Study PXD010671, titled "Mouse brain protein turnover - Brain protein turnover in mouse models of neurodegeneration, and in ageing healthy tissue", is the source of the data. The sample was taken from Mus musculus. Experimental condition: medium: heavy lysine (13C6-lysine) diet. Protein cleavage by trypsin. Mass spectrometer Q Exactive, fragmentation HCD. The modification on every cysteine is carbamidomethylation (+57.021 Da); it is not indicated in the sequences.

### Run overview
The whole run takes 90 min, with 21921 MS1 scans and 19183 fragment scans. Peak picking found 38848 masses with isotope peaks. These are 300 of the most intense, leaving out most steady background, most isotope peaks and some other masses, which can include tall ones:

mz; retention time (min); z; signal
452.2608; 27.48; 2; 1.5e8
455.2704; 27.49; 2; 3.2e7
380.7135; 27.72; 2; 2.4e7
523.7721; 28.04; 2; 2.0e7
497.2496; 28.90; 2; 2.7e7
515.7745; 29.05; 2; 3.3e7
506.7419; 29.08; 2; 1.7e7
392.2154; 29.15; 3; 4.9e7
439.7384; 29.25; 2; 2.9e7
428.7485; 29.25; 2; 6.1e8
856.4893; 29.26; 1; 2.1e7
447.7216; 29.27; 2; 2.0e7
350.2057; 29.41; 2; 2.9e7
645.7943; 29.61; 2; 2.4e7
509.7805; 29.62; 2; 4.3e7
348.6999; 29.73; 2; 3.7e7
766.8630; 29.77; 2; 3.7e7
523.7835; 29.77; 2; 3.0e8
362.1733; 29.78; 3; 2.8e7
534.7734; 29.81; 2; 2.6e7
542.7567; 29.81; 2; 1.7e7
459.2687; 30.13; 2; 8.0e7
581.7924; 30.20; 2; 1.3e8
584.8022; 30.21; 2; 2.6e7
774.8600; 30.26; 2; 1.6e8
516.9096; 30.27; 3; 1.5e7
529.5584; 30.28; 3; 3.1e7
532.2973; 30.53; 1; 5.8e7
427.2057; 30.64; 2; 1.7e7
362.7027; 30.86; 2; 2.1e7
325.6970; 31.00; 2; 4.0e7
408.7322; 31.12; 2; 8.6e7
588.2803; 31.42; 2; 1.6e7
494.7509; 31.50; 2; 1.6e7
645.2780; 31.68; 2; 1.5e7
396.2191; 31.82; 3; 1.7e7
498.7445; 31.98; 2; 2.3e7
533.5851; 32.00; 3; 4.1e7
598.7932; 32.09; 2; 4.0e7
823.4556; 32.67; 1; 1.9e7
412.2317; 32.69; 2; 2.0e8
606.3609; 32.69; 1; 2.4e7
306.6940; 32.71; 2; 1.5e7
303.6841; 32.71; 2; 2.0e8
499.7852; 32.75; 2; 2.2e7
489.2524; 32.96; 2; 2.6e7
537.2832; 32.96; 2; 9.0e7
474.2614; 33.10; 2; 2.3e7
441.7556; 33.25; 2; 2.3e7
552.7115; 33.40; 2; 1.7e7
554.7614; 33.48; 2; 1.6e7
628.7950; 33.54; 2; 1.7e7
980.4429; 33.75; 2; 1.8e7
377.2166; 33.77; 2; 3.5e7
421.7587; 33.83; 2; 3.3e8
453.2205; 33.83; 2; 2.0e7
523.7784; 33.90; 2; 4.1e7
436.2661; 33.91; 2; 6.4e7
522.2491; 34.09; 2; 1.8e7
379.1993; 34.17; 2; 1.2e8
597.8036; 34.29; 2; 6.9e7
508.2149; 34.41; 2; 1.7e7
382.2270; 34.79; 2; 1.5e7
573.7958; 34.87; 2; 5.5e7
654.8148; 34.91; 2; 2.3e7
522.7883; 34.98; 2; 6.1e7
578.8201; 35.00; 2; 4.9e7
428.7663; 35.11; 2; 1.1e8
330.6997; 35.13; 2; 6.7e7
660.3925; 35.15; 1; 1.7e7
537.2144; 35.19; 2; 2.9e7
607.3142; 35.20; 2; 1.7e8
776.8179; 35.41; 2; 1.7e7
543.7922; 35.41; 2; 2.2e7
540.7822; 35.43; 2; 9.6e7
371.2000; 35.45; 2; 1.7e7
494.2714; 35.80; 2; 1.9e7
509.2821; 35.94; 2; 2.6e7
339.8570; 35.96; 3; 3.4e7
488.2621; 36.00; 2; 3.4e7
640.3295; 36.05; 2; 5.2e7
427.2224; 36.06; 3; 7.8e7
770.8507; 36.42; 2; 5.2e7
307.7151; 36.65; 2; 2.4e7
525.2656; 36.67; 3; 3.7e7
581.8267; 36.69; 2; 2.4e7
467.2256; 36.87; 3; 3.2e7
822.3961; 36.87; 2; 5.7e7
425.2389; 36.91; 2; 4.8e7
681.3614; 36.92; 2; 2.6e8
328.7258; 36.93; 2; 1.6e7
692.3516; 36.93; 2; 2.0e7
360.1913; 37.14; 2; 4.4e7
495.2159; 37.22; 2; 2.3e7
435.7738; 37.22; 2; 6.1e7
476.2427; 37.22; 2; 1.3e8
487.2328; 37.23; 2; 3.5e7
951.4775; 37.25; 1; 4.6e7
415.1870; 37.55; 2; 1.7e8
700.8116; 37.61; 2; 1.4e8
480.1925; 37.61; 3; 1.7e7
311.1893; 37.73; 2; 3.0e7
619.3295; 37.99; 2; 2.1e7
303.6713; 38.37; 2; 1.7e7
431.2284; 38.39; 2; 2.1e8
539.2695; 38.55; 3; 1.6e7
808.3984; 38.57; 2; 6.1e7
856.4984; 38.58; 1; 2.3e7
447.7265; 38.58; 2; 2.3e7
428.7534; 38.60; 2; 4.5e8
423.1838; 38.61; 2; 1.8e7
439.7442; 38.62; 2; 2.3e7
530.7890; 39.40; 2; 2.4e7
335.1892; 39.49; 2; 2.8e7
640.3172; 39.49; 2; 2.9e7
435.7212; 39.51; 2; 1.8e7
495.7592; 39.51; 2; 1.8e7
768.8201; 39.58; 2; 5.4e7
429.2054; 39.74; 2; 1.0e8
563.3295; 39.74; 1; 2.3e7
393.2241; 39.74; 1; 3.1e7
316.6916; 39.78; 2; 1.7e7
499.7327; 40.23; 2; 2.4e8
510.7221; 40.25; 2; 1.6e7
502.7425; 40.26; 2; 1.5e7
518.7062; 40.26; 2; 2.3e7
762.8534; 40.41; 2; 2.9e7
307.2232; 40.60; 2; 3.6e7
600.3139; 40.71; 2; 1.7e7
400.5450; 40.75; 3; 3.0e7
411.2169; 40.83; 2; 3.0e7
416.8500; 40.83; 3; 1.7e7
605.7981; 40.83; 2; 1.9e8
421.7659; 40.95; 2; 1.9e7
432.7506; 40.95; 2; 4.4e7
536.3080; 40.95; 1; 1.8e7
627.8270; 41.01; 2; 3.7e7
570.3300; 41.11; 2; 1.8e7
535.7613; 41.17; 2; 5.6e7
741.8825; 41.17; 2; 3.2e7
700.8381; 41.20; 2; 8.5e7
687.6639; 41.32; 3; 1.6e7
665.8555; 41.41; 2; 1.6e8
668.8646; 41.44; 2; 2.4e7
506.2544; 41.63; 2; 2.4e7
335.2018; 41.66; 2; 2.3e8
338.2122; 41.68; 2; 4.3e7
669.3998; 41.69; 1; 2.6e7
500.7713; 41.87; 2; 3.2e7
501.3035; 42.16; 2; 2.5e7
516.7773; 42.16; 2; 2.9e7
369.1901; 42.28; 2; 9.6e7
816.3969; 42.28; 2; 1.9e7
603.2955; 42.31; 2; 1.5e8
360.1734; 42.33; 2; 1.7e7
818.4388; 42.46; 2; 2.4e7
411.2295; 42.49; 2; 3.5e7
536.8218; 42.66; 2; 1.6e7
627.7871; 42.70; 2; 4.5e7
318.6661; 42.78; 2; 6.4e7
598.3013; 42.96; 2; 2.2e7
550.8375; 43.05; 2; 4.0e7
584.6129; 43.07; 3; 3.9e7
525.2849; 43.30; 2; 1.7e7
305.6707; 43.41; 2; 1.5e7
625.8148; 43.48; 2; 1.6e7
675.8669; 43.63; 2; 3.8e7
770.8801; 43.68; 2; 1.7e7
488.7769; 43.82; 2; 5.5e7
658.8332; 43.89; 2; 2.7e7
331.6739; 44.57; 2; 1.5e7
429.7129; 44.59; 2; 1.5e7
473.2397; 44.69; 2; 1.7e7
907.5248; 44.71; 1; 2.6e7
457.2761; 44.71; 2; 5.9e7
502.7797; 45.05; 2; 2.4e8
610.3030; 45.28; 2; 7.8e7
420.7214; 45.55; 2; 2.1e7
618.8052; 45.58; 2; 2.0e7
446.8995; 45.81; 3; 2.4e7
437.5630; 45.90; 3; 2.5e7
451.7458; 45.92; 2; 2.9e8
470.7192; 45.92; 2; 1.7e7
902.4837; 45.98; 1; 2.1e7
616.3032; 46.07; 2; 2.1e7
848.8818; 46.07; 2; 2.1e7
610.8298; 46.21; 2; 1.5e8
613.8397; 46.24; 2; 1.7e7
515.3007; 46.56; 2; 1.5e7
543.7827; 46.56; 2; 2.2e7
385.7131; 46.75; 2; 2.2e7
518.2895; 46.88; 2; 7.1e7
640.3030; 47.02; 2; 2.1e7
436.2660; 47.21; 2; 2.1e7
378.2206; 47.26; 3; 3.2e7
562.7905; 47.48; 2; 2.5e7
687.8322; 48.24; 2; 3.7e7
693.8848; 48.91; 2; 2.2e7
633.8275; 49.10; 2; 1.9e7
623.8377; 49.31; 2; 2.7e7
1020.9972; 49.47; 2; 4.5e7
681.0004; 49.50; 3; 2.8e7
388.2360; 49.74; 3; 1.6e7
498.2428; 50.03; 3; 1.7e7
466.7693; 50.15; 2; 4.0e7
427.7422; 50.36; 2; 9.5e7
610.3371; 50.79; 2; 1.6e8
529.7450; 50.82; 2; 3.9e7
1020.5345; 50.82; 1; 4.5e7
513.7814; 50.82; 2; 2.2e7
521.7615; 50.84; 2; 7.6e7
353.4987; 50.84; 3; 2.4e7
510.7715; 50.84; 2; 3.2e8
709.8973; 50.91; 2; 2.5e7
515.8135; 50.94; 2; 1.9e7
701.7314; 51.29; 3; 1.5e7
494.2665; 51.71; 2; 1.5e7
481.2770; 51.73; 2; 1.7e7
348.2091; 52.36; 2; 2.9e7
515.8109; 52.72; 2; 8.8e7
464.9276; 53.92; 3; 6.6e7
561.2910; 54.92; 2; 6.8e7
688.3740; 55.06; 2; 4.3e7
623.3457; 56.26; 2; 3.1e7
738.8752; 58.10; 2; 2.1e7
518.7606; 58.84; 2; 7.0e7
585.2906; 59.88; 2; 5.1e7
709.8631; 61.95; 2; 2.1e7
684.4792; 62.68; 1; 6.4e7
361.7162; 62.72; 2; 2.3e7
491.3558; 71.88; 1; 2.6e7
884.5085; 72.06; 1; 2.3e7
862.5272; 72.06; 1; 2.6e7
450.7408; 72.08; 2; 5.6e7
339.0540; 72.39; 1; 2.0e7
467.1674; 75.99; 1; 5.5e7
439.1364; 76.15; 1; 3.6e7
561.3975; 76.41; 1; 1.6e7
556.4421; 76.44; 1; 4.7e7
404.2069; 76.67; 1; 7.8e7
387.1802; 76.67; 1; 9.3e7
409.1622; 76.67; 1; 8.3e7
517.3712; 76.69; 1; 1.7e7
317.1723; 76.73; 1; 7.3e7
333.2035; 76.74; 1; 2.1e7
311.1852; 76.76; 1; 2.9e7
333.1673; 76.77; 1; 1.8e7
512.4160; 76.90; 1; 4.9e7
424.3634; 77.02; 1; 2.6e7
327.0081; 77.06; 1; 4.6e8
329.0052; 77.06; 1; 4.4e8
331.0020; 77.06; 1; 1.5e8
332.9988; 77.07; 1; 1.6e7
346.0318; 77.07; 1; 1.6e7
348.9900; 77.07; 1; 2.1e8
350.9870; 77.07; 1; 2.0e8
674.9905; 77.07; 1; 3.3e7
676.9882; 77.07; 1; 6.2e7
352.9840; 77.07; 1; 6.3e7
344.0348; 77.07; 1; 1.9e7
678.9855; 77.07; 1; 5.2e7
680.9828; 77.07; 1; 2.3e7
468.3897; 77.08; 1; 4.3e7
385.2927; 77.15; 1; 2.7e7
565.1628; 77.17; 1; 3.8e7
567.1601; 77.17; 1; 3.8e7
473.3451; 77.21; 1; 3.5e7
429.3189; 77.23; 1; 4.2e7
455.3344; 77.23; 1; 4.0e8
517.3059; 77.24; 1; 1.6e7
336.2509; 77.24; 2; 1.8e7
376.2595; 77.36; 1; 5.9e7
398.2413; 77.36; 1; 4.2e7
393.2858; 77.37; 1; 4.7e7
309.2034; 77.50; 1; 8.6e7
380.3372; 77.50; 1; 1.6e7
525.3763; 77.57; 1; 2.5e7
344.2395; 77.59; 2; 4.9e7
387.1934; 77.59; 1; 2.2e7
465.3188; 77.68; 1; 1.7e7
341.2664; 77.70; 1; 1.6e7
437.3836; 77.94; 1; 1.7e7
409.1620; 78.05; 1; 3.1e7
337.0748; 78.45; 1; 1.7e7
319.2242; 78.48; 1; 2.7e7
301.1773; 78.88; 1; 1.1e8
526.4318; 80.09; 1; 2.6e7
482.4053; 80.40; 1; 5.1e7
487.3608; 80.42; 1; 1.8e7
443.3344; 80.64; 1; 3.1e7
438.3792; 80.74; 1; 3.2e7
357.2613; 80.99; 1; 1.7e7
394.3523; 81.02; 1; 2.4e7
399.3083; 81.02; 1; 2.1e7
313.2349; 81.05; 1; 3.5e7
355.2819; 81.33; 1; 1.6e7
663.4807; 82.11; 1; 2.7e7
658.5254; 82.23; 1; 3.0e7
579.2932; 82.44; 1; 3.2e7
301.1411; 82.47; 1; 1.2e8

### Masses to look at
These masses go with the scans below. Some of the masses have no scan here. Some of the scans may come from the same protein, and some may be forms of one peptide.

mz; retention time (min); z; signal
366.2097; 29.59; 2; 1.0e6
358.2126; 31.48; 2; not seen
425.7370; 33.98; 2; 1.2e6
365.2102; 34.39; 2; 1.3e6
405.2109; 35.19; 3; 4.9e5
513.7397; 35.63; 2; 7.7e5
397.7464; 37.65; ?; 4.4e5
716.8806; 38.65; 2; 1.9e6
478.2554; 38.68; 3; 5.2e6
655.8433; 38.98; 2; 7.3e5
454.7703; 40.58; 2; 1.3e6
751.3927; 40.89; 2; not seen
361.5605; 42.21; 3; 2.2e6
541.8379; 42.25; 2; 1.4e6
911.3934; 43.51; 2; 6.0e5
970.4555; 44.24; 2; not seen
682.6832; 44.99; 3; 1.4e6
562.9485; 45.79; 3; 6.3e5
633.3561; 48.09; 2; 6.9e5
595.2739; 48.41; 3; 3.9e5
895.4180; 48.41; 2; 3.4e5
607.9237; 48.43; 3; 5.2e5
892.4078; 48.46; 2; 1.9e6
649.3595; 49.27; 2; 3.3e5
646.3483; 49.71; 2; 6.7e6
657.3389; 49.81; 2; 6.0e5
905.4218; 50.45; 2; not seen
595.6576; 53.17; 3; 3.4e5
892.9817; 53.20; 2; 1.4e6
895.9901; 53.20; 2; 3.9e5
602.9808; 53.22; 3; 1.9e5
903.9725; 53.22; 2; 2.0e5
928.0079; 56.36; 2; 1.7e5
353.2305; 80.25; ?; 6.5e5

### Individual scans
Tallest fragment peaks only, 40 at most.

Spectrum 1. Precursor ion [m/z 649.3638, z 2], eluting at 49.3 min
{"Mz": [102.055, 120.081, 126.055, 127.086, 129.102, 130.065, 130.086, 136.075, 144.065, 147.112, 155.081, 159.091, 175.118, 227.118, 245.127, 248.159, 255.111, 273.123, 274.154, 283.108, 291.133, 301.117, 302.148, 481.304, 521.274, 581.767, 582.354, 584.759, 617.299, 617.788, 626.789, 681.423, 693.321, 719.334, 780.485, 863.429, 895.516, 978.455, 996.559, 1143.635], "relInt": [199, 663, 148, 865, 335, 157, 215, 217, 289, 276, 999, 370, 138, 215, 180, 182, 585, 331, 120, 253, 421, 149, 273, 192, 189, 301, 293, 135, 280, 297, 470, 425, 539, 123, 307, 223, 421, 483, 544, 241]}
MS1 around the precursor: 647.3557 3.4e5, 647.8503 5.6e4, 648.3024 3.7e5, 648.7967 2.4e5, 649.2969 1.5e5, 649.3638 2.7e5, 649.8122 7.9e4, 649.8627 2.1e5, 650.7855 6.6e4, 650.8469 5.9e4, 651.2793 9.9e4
Candidate: GPFTDVVTTNLK[+6.0201], probability 99%
Source protein: Vesicle-associated membrane protein-associated protein B (Vapb, Q9QY76) (or a close relative)
Labelled peaks: Imm-F = 120.081; a2 = 127.086; b2 = 155.081; int(PF) = 245.127; a3 = 274.154; b3 = 302.148; y4 = 481.304; y5 = 582.354; b6 = 617.299; y6 = 681.423; y7 = 780.485; y8 = 895.516; y9 = 996.559; y10 = 1143.635

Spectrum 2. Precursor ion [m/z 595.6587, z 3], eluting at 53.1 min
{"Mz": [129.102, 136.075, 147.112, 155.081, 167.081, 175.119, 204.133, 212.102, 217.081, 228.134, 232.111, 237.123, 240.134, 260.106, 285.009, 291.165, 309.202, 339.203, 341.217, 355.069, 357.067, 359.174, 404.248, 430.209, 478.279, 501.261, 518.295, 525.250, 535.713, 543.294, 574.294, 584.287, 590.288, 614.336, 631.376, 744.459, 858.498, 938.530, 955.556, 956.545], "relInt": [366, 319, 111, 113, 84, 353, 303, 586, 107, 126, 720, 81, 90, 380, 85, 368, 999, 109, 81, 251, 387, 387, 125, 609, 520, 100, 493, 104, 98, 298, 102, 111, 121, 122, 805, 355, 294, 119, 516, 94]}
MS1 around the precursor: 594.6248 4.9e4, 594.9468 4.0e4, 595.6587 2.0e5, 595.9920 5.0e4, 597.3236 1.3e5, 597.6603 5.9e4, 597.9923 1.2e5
Candidate: CVVALATDPNILNLSGK, probability 99%
Source protein: Dehydrogenase/reductase SDR family member 1 (Dhrs1, Q99L04)
Labelled peaks: y1-18 = 129.102; y1 = 147.112; y2 = 204.133; int(PN) = 212.102; int(TD) = 217.081; int(NI) = 228.134; a2 = 232.111; b2 = 260.106; y3 = 291.165; int(NIL) = 341.217; b3 = 359.174; y4 = 404.248; b4 = 430.209; y9^2+ = 478.279; y5-17 = 501.261; y5 = 518.295; b5 = 543.294; b6 = 614.336; y6 = 631.376; y7 = 744.459; y8 = 858.498; y9-17 = 938.530; y9 = 955.556

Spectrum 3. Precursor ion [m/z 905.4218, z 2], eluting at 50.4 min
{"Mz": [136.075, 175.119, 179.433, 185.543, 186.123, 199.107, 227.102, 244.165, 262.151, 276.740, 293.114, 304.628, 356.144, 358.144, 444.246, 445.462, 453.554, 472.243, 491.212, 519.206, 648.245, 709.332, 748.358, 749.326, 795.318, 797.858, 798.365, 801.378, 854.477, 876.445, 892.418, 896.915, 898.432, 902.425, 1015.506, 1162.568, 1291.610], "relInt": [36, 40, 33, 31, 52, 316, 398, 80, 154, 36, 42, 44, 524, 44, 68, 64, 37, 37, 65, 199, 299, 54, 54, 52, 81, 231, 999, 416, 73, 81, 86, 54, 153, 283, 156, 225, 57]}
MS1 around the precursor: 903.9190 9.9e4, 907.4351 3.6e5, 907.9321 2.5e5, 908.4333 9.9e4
Candidate: [+26.0157]-AEEYEFLTPMEEAPK, probability 90%
Source protein: Rho GDP-dissociation inhibitor 1 (Arhgdia, Q99PT1)
Labelled peaks: Imm-Y = 136.075; a2 = 199.107; b2 = 227.102; y2 = 244.165; int(EY) = 293.114; b3 = 356.144; int(PME) = 358.144; y4 = 444.246; a4 = 491.212; b4 = 519.206; b5 = 648.245; b6 = 795.318; y7 = 801.378; y8 = 902.425; y9 = 1015.506; y10 = 1162.568; y11 = 1291.610

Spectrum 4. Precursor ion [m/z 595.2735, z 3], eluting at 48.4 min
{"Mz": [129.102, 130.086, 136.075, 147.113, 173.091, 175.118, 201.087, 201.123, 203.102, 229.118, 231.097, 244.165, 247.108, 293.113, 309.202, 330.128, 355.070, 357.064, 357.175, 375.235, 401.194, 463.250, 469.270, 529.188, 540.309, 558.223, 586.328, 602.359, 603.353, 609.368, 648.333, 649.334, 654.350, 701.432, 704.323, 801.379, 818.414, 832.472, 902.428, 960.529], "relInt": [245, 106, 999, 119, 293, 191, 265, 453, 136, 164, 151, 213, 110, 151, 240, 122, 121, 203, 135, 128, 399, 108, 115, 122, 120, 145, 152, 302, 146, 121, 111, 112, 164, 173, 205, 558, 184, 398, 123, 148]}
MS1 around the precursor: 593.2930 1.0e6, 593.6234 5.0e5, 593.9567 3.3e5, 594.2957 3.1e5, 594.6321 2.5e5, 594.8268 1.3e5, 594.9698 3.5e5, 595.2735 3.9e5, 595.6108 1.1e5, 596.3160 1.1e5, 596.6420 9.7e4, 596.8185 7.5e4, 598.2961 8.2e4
Compared with scan 3, the neutral mass is about 26.03 Da lighter. Shared peaks include that scan's y2, y7 and y8.
Candidate: AEEYEFLTPMEEAPK, probability 99%
Source protein: Rho GDP-dissociation inhibitor 1 (Arhgdia, Q99PT1)
Labelled peaks: y1-18 = 129.102; y1-17 = 130.086; Imm-Y = 136.075; y1 = 147.113; a2 = 173.091; b2 = 201.087; y2 = 244.165; int(EY) = 293.113; b3 = 330.128; y7^2+ = 401.194; int(PMEEA) = 558.223; y6 = 704.323; y7 = 801.379; y8 = 902.428
Probable second peptide in the scan: DLQMVNISLR (2+), giving y1 = 175.118; b2 = 229.118; b3 = 357.175; y3 = 375.235; y5 = 602.359; y6 = 701.432; y7 = 832.472; y8 = 960.529

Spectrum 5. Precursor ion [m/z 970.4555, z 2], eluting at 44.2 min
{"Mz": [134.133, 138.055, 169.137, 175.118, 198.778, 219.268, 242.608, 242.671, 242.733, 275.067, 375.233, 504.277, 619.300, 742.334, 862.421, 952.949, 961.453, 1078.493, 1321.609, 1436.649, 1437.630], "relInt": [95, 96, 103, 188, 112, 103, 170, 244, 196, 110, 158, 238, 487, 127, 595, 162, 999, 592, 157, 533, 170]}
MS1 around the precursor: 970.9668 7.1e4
Candidate: SIQEIQELDKDDESLR with a sodium ion in place of a proton (+21.982 Da); the site is not settled, probability 40%
Source protein: Rho GDP-dissociation inhibitor 1 (Arhgdia, Q99PT1), if the peptide is right
Labelled peaks: y1 = 175.118; y3 = 375.233; y4 = 504.277; y5 = 619.300; y7 = 862.421; p-18^2+ = 961.453; b9 = 1078.493; b11 = 1321.609; b12 = 1436.649

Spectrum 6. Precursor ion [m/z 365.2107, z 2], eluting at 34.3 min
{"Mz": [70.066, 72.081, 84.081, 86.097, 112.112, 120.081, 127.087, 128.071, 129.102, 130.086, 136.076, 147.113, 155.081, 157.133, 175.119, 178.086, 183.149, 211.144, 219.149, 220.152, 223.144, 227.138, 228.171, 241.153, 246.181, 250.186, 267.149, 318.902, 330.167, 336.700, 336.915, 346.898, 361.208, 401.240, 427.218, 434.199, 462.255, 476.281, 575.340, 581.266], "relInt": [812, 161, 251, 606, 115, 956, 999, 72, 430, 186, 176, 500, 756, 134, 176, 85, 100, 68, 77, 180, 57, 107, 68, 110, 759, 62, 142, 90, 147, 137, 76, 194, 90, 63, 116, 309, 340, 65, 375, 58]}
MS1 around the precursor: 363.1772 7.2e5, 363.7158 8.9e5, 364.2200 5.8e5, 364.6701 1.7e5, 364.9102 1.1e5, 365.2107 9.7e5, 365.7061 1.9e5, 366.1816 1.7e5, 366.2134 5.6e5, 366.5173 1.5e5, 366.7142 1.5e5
Candidate: GPLTDVK, probability 99%
Source protein: MICOS complex subunit Mic25 (Chchd6, Q91VN4)
Labelled peaks: Imm-P = 70.066; Imm-V = 72.081; Imm-K-17 = 84.081; Imm-L/I = 86.097; a2 = 127.087; y1-18 = 129.102; y1-17 = 130.086; y1 = 147.113; b2 = 155.081; int(PL-28) = 183.149; int(PL) = 211.144; y2-18 = 228.171; y2 = 246.181; int(LTD) = 330.167; y6^2+ = 336.700; y3 = 361.208; int(PLTD) = 427.218; y4 = 462.255; y5 = 575.340

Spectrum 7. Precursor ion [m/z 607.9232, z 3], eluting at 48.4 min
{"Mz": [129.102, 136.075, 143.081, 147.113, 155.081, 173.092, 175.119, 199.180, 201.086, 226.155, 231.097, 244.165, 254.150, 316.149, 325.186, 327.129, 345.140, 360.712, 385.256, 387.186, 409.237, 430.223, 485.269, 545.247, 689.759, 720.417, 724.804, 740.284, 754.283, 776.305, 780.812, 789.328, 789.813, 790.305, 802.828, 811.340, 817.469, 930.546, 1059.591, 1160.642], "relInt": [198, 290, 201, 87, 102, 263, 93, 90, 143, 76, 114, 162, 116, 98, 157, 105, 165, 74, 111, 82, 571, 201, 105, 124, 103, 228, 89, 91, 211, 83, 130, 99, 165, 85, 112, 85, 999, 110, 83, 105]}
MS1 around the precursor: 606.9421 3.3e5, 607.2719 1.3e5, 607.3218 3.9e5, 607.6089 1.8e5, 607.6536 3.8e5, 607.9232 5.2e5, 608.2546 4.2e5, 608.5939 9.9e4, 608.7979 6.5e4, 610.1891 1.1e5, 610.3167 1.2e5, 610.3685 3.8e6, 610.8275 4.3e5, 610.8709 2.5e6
Candidate: AEEYEFLTPMEEAPK plus a calcium ion in place of two protons (+37.947 Da), site not determined, probability 40%
Source protein: Rho GDP-dissociation inhibitor 1 (Arhgdia, Q99PT1), if the peptide is right
Labelled peaks: y1-18 = 129.102; Imm-Y = 136.075; y1 = 147.113; a2 = 173.092; b2 = 201.086; y2-18 = 226.155; y2 = 244.165; y13-17^2+ = 802.828; y13^2+ = 811.340

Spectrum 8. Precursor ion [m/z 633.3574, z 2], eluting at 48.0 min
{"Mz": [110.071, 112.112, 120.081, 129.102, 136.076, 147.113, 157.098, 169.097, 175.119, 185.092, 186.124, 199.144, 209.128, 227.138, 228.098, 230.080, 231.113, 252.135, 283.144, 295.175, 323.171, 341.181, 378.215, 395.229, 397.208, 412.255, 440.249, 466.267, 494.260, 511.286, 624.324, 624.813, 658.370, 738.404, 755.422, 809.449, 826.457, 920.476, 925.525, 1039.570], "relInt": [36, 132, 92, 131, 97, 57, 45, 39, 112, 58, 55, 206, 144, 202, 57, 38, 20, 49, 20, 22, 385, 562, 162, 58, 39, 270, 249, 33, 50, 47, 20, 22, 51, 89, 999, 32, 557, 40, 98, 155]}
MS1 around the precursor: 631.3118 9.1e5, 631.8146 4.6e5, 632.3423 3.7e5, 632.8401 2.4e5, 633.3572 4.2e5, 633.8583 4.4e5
Candidate: [+26.0157]-LSNVAPPCILR, probability 85%
Source protein: Microtubule-associated protein RP/EB family member 3 (Mapre3, Q6PER3)
Labelled peaks: a1 = 112.112; int(AP) = 169.097; y1 = 175.119; a2 = 199.144; b2-18 = 209.128; b2 = 227.138; b3-18 = 323.171; b3 = 341.181; y6^2+ = 378.215; a4 = 412.255; b4 = 440.249; b5-17 = 494.260; b5 = 511.286; y5 = 658.370; y6 = 755.422; y7 = 826.457; y8 = 925.525; y9 = 1039.570

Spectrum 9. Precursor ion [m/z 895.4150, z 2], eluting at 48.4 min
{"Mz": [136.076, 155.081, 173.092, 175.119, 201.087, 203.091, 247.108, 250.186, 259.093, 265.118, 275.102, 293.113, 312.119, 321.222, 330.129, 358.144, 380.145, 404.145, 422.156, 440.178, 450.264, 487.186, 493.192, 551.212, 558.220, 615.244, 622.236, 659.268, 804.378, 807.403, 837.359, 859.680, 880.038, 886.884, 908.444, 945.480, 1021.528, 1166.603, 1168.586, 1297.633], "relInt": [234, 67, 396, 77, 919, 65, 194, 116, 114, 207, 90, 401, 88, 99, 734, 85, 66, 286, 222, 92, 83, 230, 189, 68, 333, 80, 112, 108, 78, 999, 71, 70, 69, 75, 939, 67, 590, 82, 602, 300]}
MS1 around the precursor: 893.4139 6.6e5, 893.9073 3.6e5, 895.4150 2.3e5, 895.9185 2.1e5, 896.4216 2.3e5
Against scan 4, the neutral mass is about 6.02 Da heavier. Recurring here: that scan's b2 and b3. Shifted by that mass: scan 4's y2 to 250.186, y7 to 807.403, y8 to 908.444.
Candidate: AEEYEFLTPMEEAPK[+6.0201], probability 99%
Source protein: Rho GDP-dissociation inhibitor 1 (Arhgdia, Q99PT1)
Labelled peaks: Imm-Y = 136.076; a2 = 173.092; b2 = 201.087; y2 = 250.186; int(EE) = 259.093; int(EY-28) = 265.118; int(EY-18) = 275.102; int(EY) = 293.113; b3-18 = 312.119; y3 = 321.222; b3 = 330.129; int(PME) = 358.144; int(EEY-18) = 404.145; int(EEY) = 422.156; int(YEF) = 440.178; y4 = 450.264; int(PMEE) = 487.186; b4 = 493.192; int(PMEEA) = 558.220; b5 = 622.236; y7 = 807.403; y8 = 908.444; y9 = 1021.528; y10 = 1168.586; y11 = 1297.633

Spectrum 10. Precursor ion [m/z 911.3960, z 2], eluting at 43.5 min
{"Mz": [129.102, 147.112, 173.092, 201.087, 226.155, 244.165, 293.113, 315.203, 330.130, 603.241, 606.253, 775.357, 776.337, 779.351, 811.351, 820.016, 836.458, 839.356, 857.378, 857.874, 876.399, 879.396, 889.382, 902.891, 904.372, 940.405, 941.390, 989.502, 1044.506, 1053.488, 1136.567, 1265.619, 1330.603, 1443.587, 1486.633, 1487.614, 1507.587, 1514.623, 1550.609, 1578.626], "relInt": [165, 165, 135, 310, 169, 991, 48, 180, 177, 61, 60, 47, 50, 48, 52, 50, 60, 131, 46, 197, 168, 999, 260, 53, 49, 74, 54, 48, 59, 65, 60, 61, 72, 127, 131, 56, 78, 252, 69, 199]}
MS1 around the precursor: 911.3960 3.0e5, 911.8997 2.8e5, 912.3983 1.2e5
Compared with scan 4, the neutral mass is about 37.98 Da heavier. The peaks in common include scan 4's b2, b3, y1 and y2. Shifted by that mass: scan 4's y7 to 839.356, y8 to 940.405.
Candidate: AEEYEFLTPM[+15.9949]EEAPK with a sodium ion in place of a proton (+21.982 Da) (unlocalised), probability 90%
Source protein: Rho GDP-dissociation inhibitor 1 (Arhgdia, Q99PT1)
Labelled peaks: y1-18 = 129.102; y1 = 147.112; a2 = 173.092; b2 = 201.087; y2-18 = 226.155; y2 = 244.165; int(EY) = 293.113; y3 = 315.203; b3 = 330.130; y7-64 = 775.357; y13-64^2+ = 779.351; y13^2+ = 811.351; y7 = 839.356; p-64^2+ = 879.396; p-17^2+ = 902.891; y8 = 940.405; y9 = 1053.488; b12-64 = 1443.587; b12 = 1507.587; b13-64 = 1514.623; b13 = 1578.626

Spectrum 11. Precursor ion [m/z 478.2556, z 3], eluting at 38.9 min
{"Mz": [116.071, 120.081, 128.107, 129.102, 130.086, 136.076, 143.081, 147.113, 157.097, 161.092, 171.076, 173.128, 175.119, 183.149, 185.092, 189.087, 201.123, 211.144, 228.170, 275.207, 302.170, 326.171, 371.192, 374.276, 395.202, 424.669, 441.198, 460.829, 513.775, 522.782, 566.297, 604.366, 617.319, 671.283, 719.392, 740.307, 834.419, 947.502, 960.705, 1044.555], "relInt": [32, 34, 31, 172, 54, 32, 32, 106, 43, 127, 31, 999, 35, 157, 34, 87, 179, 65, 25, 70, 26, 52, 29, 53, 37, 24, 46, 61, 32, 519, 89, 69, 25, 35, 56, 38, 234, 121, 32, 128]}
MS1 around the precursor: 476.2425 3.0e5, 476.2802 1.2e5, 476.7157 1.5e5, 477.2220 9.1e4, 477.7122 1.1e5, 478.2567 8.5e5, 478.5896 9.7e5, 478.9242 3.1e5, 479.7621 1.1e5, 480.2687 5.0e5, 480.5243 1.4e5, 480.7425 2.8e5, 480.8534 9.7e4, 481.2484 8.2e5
Candidate: SLTSPLDDTEVKK, probability 99%
Source protein: Vesicle-associated membrane protein-associated protein B (Vapb, Q9QY76)
Labelled peaks: y1-18 = 129.102; y1-17 = 130.086; y1 = 147.113; int(SP-28) = 157.097; int(TS-28) = 161.092; int(TS-18) = 171.076; a2 = 173.128; int(PL-28) = 183.149; int(SP) = 185.092; int(TS) = 189.087; b2 = 201.123; int(PL) = 211.144; int(VK) = 228.170; y2 = 275.207; b3 = 302.170; int(PLD) = 326.171; b4-18 = 371.192; y3 = 374.276; int(PLDD) = 441.198; y9-18^2+ = 513.775; y9^2+ = 522.782; y10^2+ = 566.297; y5 = 604.366; int(PLDDTE) = 671.283; y6 = 719.392; y7 = 834.419; y8 = 947.502; y9 = 1044.555

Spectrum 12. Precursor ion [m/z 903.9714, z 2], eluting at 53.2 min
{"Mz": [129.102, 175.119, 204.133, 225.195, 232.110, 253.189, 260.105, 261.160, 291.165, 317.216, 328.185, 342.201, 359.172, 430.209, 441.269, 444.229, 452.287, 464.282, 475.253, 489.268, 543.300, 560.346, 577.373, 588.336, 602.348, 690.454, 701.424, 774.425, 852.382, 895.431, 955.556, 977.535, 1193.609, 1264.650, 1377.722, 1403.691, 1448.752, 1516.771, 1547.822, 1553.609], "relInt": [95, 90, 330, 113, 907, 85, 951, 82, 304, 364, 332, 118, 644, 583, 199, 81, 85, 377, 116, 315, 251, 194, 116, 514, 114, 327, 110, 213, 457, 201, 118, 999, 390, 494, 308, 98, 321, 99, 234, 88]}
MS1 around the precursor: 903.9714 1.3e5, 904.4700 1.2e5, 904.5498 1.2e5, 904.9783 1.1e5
Relative to scan 2, this peptide measures about 21.97 Da heavier. The peaks in common include scan 2's b2, b3, b4, b5, y2, y3 and y9.
Candidate: CVVALATDPNILNLSGK with a sodium ion in place of a proton (+21.982 Da); the site is not settled, probability 90%
Source protein: Dehydrogenase/reductase SDR family member 1 (Dhrs1, Q99L04)
Labelled peaks: y1-18 = 129.102; y2 = 204.133; a2 = 232.110; b2 = 260.105; y3 = 291.165; b3 = 359.172; b4 = 430.209; b5 = 543.300; y15^2+ = 774.425; b8 = 852.382; y9 = 955.556; y11 = 1193.609; y12 = 1264.650; y13 = 1377.722; b13 = 1403.691; y14 = 1448.752; b14 = 1516.771; y15 = 1547.822

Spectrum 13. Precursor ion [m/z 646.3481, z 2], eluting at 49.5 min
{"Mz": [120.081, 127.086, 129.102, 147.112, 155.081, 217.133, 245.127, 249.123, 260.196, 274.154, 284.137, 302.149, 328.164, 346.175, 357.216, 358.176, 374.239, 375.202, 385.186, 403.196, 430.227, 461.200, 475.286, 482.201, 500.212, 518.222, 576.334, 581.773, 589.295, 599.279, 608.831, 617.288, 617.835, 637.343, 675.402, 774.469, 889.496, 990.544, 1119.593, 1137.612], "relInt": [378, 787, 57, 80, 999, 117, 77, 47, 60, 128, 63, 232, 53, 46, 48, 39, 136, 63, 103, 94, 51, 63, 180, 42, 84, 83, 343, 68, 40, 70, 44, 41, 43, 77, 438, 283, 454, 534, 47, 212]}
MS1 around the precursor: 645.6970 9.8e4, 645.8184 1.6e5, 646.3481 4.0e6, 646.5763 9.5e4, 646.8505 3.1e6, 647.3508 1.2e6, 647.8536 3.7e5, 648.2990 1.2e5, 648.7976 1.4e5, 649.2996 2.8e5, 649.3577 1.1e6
Compared with scan 1, this peptide measures about 6.03 Da lighter. The peaks in common include that scan's b2, b3 and b6. Shifted by that mass: that scan's y5 to 576.334, y6 to 675.402, y7 to 774.469, y8 to 889.496, y9 to 990.544.
Candidate: GPFTDVVTTNLK, probability 99%
Source protein: Vesicle-associated membrane protein-associated protein B (Vapb, Q9QY76) (or a close relative)
Labelled peaks: Imm-F = 120.081; a2 = 127.086; y1-18 = 129.102; y1 = 147.112; b2 = 155.081; int(PF-28) = 217.133; int(PF) = 245.127; int(FT) = 249.123; y2 = 260.196; a3 = 274.154; b3-18 = 284.137; b3 = 302.149; int(PFT-18) = 328.164; int(PFT) = 346.175; y3-17 = 357.216; y3 = 374.239; a4 = 375.202; b4-18 = 385.186; b4 = 403.196; int(TTNL) = 430.227; int(PFTD) = 461.200; y4 = 475.286; b5-18 = 500.212; b5 = 518.222; y5 = 576.334; a6 = 589.295; b6-18 = 599.279; y11-18^2+ = 608.831; b6 = 617.288; y11^2+ = 617.835; p-18^2+ = 637.343; y6 = 675.402; y7 = 774.469; y8 = 889.496; y9 = 990.544; y10-18 = 1119.593; y10 = 1137.612

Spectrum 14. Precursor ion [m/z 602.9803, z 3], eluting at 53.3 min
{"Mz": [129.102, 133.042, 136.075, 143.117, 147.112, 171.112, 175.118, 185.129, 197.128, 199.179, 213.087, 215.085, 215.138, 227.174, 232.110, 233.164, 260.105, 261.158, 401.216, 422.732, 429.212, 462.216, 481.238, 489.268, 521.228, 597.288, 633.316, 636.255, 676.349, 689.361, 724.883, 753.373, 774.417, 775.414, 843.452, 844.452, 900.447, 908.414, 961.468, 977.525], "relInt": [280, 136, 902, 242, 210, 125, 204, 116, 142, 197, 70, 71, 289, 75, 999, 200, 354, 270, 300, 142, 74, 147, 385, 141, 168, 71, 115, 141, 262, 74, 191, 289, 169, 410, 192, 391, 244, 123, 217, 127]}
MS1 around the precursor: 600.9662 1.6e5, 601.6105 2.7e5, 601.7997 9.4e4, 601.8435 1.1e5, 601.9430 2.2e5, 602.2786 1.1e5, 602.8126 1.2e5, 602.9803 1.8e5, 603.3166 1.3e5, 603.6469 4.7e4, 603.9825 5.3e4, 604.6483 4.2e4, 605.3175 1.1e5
Candidate: no reliable match

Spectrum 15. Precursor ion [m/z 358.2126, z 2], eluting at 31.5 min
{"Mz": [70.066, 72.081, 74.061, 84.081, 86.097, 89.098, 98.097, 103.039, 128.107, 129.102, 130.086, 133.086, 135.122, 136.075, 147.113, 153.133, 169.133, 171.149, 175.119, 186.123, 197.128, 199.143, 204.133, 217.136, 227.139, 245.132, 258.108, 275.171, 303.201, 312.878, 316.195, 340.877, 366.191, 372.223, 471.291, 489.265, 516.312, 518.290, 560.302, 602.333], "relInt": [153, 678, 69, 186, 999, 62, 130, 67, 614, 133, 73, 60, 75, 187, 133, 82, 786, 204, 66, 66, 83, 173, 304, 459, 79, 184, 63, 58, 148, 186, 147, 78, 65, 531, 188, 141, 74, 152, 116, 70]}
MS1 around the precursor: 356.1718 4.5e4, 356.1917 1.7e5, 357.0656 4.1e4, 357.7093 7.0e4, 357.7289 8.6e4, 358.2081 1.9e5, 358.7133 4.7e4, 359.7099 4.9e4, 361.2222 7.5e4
Candidate: LMVPAGK, probability 99%
Source protein: Dehydrogenase/reductase SDR family member 1 (Dhrs1, Q99L04)
Labelled peaks: Imm-P = 70.066; Imm-V = 72.081; Imm-K-17 = 84.081; Imm-L/I = 86.097; y1-18 = 129.102; y1-17 = 130.086; y1 = 147.113; int(VP-28) = 169.133; y2-18 = 186.123; int(VP) = 197.128; y2 = 204.133; a2 = 217.136; b2 = 245.132; y3 = 275.171; y4 = 372.223; y5 = 471.291; y6 = 602.333

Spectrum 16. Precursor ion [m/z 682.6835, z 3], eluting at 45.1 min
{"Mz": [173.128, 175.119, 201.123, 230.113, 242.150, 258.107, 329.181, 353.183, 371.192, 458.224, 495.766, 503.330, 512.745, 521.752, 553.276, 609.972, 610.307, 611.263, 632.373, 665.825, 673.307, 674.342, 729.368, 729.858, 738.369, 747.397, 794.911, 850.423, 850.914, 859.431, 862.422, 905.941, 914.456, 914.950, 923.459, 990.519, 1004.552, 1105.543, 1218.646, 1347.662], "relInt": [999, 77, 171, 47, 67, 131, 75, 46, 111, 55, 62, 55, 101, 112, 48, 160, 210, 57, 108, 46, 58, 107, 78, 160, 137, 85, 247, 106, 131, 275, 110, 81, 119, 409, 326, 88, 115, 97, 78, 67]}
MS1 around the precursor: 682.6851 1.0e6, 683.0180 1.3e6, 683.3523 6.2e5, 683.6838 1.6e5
Candidate: SIQEIQELDKDDESLRK, probability 99%
Source protein: Rho GDP-dissociation inhibitor 1 (Arhgdia, Q99PT1)
Labelled peaks: a2 = 173.128; b2 = 201.123; int(QE-28) = 230.113; int(IQ) = 242.150; int(QE) = 258.107; b3 = 329.181; int(IQE-18) = 353.183; int(IQE) = 371.192; b4 = 458.224; y8^2+ = 495.766; y4 = 503.330; y9^2+ = 553.276; y5 = 632.373; y11-17^2+ = 665.825; y11^2+ = 674.342; y12-18^2+ = 729.368; y12-17^2+ = 729.858; y12^2+ = 738.369; y6 = 747.397; y13^2+ = 794.911; y14-18^2+ = 850.423; y14-17^2+ = 850.914; y14^2+ = 859.431; y7 = 862.422; y15-18^2+ = 914.456; y15-17^2+ = 914.950; y15^2+ = 923.459; y8 = 990.519; y9 = 1105.543; y11 = 1347.662

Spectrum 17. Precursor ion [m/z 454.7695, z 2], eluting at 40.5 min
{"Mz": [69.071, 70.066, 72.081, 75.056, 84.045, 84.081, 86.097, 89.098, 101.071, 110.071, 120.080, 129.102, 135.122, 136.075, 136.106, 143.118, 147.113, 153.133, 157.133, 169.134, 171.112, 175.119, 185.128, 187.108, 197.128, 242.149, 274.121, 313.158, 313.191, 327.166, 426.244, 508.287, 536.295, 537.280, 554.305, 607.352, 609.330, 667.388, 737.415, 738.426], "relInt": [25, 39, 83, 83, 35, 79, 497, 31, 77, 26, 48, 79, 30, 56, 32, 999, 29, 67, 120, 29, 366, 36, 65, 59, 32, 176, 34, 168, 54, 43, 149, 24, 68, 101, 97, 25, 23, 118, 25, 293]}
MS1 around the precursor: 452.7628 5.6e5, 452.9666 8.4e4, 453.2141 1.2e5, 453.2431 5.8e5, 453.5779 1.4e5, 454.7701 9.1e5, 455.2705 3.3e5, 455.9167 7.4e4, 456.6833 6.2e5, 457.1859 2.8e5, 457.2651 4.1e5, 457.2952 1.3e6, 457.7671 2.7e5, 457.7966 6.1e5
Candidate: GIALQLCK[+6.0201], probability 99%
Source protein: Dehydrogenase/reductase SDR family member 1 (Dhrs1, Q99L04)
Labelled peaks: Imm-Q-17 = 84.045; Imm-L/I = 86.097; Imm-Q = 101.071; y1-18 = 135.122; y1-17 = 136.106; a2 = 143.118; y1 = 153.133; int(IA-28) = 157.133; b2 = 171.112; int(IA) = 185.128; b3 = 242.149; int(LC) = 274.121; y3 = 426.244; y4-18 = 536.295; y4-17 = 537.280; y4 = 554.305; y5 = 667.388; y6 = 738.426

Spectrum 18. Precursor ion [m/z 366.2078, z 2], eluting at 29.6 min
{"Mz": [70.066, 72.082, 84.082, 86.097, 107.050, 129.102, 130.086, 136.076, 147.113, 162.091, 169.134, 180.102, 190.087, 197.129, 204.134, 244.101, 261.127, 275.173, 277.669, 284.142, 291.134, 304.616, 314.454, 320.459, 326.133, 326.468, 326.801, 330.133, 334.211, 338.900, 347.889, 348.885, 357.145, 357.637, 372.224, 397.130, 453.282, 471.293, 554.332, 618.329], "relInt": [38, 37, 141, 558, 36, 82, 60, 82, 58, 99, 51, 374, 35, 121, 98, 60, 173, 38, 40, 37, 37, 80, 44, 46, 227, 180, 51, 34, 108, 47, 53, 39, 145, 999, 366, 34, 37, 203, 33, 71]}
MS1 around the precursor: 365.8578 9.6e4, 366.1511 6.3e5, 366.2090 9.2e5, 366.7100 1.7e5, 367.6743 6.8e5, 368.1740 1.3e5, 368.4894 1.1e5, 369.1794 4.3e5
Compared with scan 15, the neutral mass is about 15.99 Da heavier. Recurring here: scan 15's y1, y2, y3, y4 and y5. Shifted by that mass: scan 15's b2 to 261.127, y6 to 618.329.
Candidate: LM[+15.9949]VPAGK, probability 99%
Source protein: Dehydrogenase/reductase SDR family member 1 (Dhrs1, Q99L04)
Labelled peaks: Imm-P = 70.066; Imm-V = 72.082; Imm-K-17 = 84.082; Imm-L/I = 86.097; y1-18 = 129.102; y1-17 = 130.086; y1 = 147.113; b2-64 = 197.129; y2 = 204.134; b2 = 261.127; y3 = 275.173; p-64^2+ = 334.211; y4 = 372.224; y5 = 471.293; y6-64 = 554.332; y6 = 618.329

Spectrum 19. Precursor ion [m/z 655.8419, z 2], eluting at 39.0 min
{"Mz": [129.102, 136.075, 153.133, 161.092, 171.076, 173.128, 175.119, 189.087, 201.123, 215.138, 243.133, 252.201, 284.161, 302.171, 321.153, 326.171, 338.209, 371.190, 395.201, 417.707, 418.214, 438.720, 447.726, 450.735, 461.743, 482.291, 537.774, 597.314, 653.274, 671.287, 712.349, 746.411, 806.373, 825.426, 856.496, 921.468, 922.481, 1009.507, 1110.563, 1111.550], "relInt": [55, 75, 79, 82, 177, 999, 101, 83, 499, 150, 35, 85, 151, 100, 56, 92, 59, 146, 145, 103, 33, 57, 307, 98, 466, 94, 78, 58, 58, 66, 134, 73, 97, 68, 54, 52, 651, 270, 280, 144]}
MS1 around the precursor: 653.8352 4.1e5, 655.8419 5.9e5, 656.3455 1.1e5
Against scan 11, this peptide measures about 122.08 Da lighter. Shared peaks include that scan's b2 and b3. Shifted by that mass: scan 11's y2 to 153.133 (y1 here), y3 to 252.201 (y2 here), y5 to 482.291 (y4 here), y6 to 597.314 (y5 here), y7 to 712.349 (y6 here).
Candidate: SLTSPLDDTEVK[+6.0201], probability 99%
Source protein: Vesicle-associated membrane protein-associated protein B (Vapb, Q9QY76)
Labelled peaks: y1 = 153.133; int(TS-28) = 161.092; int(TS-18) = 171.076; a2 = 173.128; int(TS) = 189.087; b2 = 201.123; int(LT) = 215.138; y2 = 252.201; b3-18 = 284.161; b3 = 302.171; int(PLD) = 326.171; b4-18 = 371.190; y8^2+ = 461.743; y4 = 482.291; y5 = 597.314; int(PLDDTE) = 671.287; y6 = 712.349; y7 = 825.426; y8 = 922.481; y9 = 1009.507; y10 = 1110.563

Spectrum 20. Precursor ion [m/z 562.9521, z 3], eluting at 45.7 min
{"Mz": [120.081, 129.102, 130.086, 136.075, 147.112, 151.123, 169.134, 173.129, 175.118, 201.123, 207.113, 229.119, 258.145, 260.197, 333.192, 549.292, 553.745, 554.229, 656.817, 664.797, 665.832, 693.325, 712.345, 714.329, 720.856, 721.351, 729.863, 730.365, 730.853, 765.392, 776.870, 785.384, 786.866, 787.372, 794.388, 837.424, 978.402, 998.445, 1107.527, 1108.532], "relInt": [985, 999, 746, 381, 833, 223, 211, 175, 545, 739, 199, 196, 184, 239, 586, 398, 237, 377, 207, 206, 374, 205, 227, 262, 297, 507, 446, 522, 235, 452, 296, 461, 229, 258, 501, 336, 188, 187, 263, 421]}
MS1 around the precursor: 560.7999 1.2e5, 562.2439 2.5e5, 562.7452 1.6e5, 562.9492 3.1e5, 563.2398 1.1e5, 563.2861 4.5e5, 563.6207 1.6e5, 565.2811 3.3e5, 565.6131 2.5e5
Candidate: VEQVLSLEPQHELK and a calcium ion in place of two protons (+37.947 Da), position not fixed by the fragments, probability 40%
Source protein: Vesicle-associated membrane protein-associated protein B (Vapb, Q9QY76), if the peptide is right
Labelled peaks: y1-18 = 129.102; y1-17 = 130.086; y1 = 147.112; a2 = 201.123; b2 = 229.119; y2 = 260.197; y11^2+ = 665.832; b12^2+ = 714.329; y12-18^2+ = 720.856; y12-17^2+ = 721.351; y12^2+ = 729.863; y12^2+ M+1 = 730.365; y13-18^2+ = 785.384; y13^2+ = 794.388

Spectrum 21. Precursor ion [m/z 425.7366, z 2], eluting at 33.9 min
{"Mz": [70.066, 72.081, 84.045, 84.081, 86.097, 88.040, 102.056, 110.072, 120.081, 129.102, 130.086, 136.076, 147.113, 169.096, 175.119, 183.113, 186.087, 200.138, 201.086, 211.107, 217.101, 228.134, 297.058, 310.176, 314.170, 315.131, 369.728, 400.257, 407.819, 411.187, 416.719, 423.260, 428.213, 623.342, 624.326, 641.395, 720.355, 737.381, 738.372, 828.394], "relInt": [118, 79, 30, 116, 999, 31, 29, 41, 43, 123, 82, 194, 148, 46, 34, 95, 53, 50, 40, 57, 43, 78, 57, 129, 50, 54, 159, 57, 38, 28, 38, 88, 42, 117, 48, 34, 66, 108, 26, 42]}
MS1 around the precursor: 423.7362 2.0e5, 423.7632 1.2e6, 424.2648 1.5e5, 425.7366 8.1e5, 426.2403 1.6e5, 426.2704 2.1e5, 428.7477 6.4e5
Candidate: LNAELYK, probability 98%
Source protein: a variant or close relative of MICOS complex subunit Mic25 (Chchd6, Q91VN4)
Labelled peaks: Imm-E-18 = 84.045; Imm-K-17 = 84.081; Imm-L/I = 86.097; Imm-E = 102.056; y1-18 = 129.102; y1-17 = 130.086; Imm-Y = 136.076; y1 = 147.113; int(NA) = 186.087; a2 = 200.138; int(AE) = 201.086; b2-17 = 211.107; b2 = 228.134; y2 = 310.176; int(AEL) = 314.170; int(NAE) = 315.131; b4-17 = 411.187; y3 = 423.260; b4 = 428.213; y5 = 623.342; y6-17 = 720.355; y6 = 737.381

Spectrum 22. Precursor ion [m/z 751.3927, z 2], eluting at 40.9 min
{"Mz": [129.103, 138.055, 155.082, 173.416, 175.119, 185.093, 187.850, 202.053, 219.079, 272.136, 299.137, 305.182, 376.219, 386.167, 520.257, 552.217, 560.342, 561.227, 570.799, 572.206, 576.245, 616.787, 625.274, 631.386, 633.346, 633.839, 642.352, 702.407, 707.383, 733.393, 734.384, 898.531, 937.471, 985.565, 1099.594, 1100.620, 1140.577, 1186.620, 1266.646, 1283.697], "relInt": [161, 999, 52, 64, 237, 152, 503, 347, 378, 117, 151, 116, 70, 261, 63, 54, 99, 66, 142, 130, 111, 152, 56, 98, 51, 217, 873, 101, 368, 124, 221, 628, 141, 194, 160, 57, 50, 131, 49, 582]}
Candidate: AM[+15.9949]PSNSPVAALAATGK, probability 90%
Source protein: Vesicle-associated membrane protein-associated protein B (Vapb, Q9QY76)
Labelled peaks: y1-18 = 129.103; b2-64 = 155.082; int(PS) = 185.093; b2 = 219.079; int(PSN) = 299.137; y3 = 305.182; y4 = 376.219; int(PSNS) = 386.167; y6 = 560.342; y7 = 631.386; y14-18^2+ = 633.346; y14-17^2+ = 633.839; y14^2+ = 642.352; y8 = 702.407; y10 = 898.531; y11 = 985.565; y12 = 1099.594; y14-17 = 1266.646; y14 = 1283.697

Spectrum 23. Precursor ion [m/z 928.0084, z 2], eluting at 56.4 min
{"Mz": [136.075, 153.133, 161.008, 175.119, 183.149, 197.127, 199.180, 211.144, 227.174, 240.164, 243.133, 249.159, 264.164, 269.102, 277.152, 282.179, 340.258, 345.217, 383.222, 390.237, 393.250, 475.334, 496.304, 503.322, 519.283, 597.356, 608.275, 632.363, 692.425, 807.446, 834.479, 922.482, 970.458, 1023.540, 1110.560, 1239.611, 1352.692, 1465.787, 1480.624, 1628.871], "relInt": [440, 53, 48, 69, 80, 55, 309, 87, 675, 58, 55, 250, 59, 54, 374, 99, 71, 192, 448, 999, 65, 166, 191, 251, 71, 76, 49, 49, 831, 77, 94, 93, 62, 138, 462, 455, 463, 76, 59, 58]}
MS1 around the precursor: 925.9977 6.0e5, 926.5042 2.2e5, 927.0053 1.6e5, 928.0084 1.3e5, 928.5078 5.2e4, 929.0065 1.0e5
Candidate: not identified

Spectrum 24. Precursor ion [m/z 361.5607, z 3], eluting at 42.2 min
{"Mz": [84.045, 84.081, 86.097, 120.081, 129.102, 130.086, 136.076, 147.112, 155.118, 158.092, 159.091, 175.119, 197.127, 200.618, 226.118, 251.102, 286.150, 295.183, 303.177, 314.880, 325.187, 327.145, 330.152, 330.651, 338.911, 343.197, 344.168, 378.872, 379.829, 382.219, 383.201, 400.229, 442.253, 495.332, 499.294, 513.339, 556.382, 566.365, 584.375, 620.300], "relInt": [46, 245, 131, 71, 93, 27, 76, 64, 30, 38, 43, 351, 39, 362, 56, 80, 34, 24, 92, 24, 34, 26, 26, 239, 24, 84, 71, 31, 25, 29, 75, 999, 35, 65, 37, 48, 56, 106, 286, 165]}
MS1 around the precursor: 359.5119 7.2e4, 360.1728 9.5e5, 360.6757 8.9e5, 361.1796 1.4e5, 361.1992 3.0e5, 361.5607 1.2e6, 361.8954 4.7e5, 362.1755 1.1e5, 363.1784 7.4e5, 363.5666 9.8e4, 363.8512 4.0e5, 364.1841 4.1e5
Candidate: KLIGTAVPQR, probability 99%
Source protein: Microtubule-associated protein RP/EB family member 3 (Mapre3, Q6PER3)
Labelled peaks: Imm-Q-17 = 84.045; Imm-K-17 = 84.081; Imm-L/I = 86.097; y1-17 = 158.092; y1 = 175.119; int(VP) = 197.127; y3^2+ = 200.618; int(PQ) = 226.118; y2-17 = 286.150; y2 = 303.177; int(VPQ) = 325.187; int(IGTA) = 343.197; y3-18 = 382.219; y3-17 = 383.201; y3 = 400.229; b5-18 = 495.332; y4 = 499.294; b5 = 513.339; a6 = 556.382; b6-18 = 566.365; b6 = 584.375

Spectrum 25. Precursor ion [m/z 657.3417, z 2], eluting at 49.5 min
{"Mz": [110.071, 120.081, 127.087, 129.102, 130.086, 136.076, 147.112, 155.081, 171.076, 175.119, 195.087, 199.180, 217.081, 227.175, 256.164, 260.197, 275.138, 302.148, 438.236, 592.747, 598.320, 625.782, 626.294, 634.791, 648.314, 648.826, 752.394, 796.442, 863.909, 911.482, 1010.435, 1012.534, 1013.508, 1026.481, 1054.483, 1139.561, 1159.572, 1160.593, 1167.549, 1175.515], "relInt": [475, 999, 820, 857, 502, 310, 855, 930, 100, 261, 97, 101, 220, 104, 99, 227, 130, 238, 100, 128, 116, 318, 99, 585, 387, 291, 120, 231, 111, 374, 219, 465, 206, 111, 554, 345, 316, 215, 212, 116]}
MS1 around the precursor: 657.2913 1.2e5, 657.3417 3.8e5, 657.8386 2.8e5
Candidate: none found

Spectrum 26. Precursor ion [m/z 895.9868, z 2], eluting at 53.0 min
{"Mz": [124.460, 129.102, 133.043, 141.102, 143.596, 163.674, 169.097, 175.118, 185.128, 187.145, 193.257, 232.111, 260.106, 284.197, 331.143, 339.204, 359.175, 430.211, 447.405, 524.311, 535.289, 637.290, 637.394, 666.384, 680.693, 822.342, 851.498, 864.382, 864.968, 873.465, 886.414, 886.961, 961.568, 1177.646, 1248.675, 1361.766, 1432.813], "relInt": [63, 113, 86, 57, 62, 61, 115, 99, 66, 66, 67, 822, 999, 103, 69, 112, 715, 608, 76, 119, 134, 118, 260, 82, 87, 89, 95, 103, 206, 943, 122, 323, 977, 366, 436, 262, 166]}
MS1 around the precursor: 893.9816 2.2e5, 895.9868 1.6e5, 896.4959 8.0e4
Relative to scan 2, the neutral mass is about 6.00 Da heavier. The peaks in common include scan 2's b2, b3 and b4. Moved by the same mass: scan 2's y5 to 524.311, y6 to 637.394, y9 to 961.568.
Candidate: CVVALATDPNILNLSGK[+6.0201], probability 99%
Source protein: Dehydrogenase/reductase SDR family member 1 (Dhrs1, Q99L04)
Labelled peaks: a1 = 133.043; int(AL) = 185.128; a2 = 232.111; b2 = 260.106; int(VAL) = 284.197; b3 = 359.175; b4 = 430.211; y5 = 524.311; y6 = 637.394; y9 = 961.568; y11 = 1177.646; y12 = 1248.675; y13 = 1361.766; y14 = 1432.813

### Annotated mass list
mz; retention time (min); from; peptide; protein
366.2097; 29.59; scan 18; LM[+15.9949]VPAGK; Dhrs1
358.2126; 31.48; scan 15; LMVPAGK; Dhrs1
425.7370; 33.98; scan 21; LNAELYK; a variant or close relative of Chchd6
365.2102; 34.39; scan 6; GPLTDVK; Chchd6
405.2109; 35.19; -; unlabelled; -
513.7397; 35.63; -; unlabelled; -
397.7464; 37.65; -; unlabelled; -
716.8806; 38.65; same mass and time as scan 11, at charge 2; SLTSPLDDTEVKK; Vapb
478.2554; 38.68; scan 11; SLTSPLDDTEVKK; Vapb
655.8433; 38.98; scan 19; SLTSPLDDTEVK[+6.0201]; Vapb
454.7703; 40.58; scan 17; GIALQLCK[+6.0201]; Dhrs1
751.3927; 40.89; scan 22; AM[+15.9949]PSNSPVAALAATGK; Vapb
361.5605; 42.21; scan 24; KLIGTAVPQR; Mapre3
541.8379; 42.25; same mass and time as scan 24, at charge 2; KLIGTAVPQR; Mapre3
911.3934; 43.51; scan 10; AEEYEFLTPM[+15.9949]EEAPK with a sodium ion in place of a proton (+21.982 Da) (unlocalised); Arhgdia
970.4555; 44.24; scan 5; SIQEIQELDKDDESLR with a sodium ion in place of a proton (+21.982 Da) (unlocalised) (only a guess); Arhgdia, if the peptide is right
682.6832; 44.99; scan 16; SIQEIQELDKDDESLRK; Arhgdia
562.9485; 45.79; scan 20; VEQVLSLEPQHELK with a calcium ion in place of two protons (+37.947 Da); the site is not settled (only a guess); Vapb, if the peptide is right
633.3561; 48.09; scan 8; [+26.0157]-LSNVAPPCILR; Mapre3
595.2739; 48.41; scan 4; AEEYEFLTPMEEAPK; Arhgdia
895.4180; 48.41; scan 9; AEEYEFLTPMEEAPK[+6.0201]; Arhgdia
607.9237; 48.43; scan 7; AEEYEFLTPMEEAPK with a calcium ion in place of two protons (+37.947 Da); the site is not settled (only a guess); Arhgdia, if the peptide is right
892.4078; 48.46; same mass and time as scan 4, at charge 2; AEEYEFLTPMEEAPK; Arhgdia
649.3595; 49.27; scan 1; GPFTDVVTTNLK[+6.0201]; Vapb (or a close relative)
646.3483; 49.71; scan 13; GPFTDVVTTNLK; Vapb (or a close relative)
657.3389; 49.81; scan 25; unlabelled; -
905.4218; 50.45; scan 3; [+26.0157]-AEEYEFLTPMEEAPK; Arhgdia
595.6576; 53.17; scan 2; CVVALATDPNILNLSGK; Dhrs1
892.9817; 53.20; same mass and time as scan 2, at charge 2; CVVALATDPNILNLSGK; Dhrs1
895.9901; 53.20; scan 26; CVVALATDPNILNLSGK[+6.0201]; Dhrs1
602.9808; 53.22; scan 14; unlabelled; -
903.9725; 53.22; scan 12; CVVALATDPNILNLSGK with a sodium ion in place of a proton (+21.982 Da); the site is not settled; Dhrs1
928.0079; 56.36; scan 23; unlabelled; -
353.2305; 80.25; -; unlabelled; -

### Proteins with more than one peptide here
- Scans 1, 11, 13, 19 and 22: 4 peptides of Vesicle-associated membrane protein-associated protein B (Vapb, Q9QY76). These scans cover residues 20-31, 156-168 and 201-216 of its 243 residues. 1 of the peptides could also come from a close relative. Scan 20 may belong here too.
- Scans 2, 12, 15, 17, 18 and 26: 3 peptides of Dehydrogenase/reductase SDR family member 1 (Dhrs1, Q99L04). These scans cover residues 22-29, 137-143 and 235-251 of its 313 residues.
- Scans 3, 4, 9, 10 and 16: 2 peptides of Rho GDP-dissociation inhibitor 1 (Arhgdia, Q99PT1). These scans cover residues 34-50 and 153-167 of its 204 residues. Scans 5 and 7 may belong here too.
- Scans 6 and 21: 2 peptides of MICOS complex subunit Mic25 (Chchd6, Q91VN4) or of its close relatives.
- Scans 8 and 24: 2 peptides of Microtubule-associated protein RP/EB family member 3 (Mapre3, Q6PER3). These scans cover residues 151-160 and 175-185 of its 281 residues.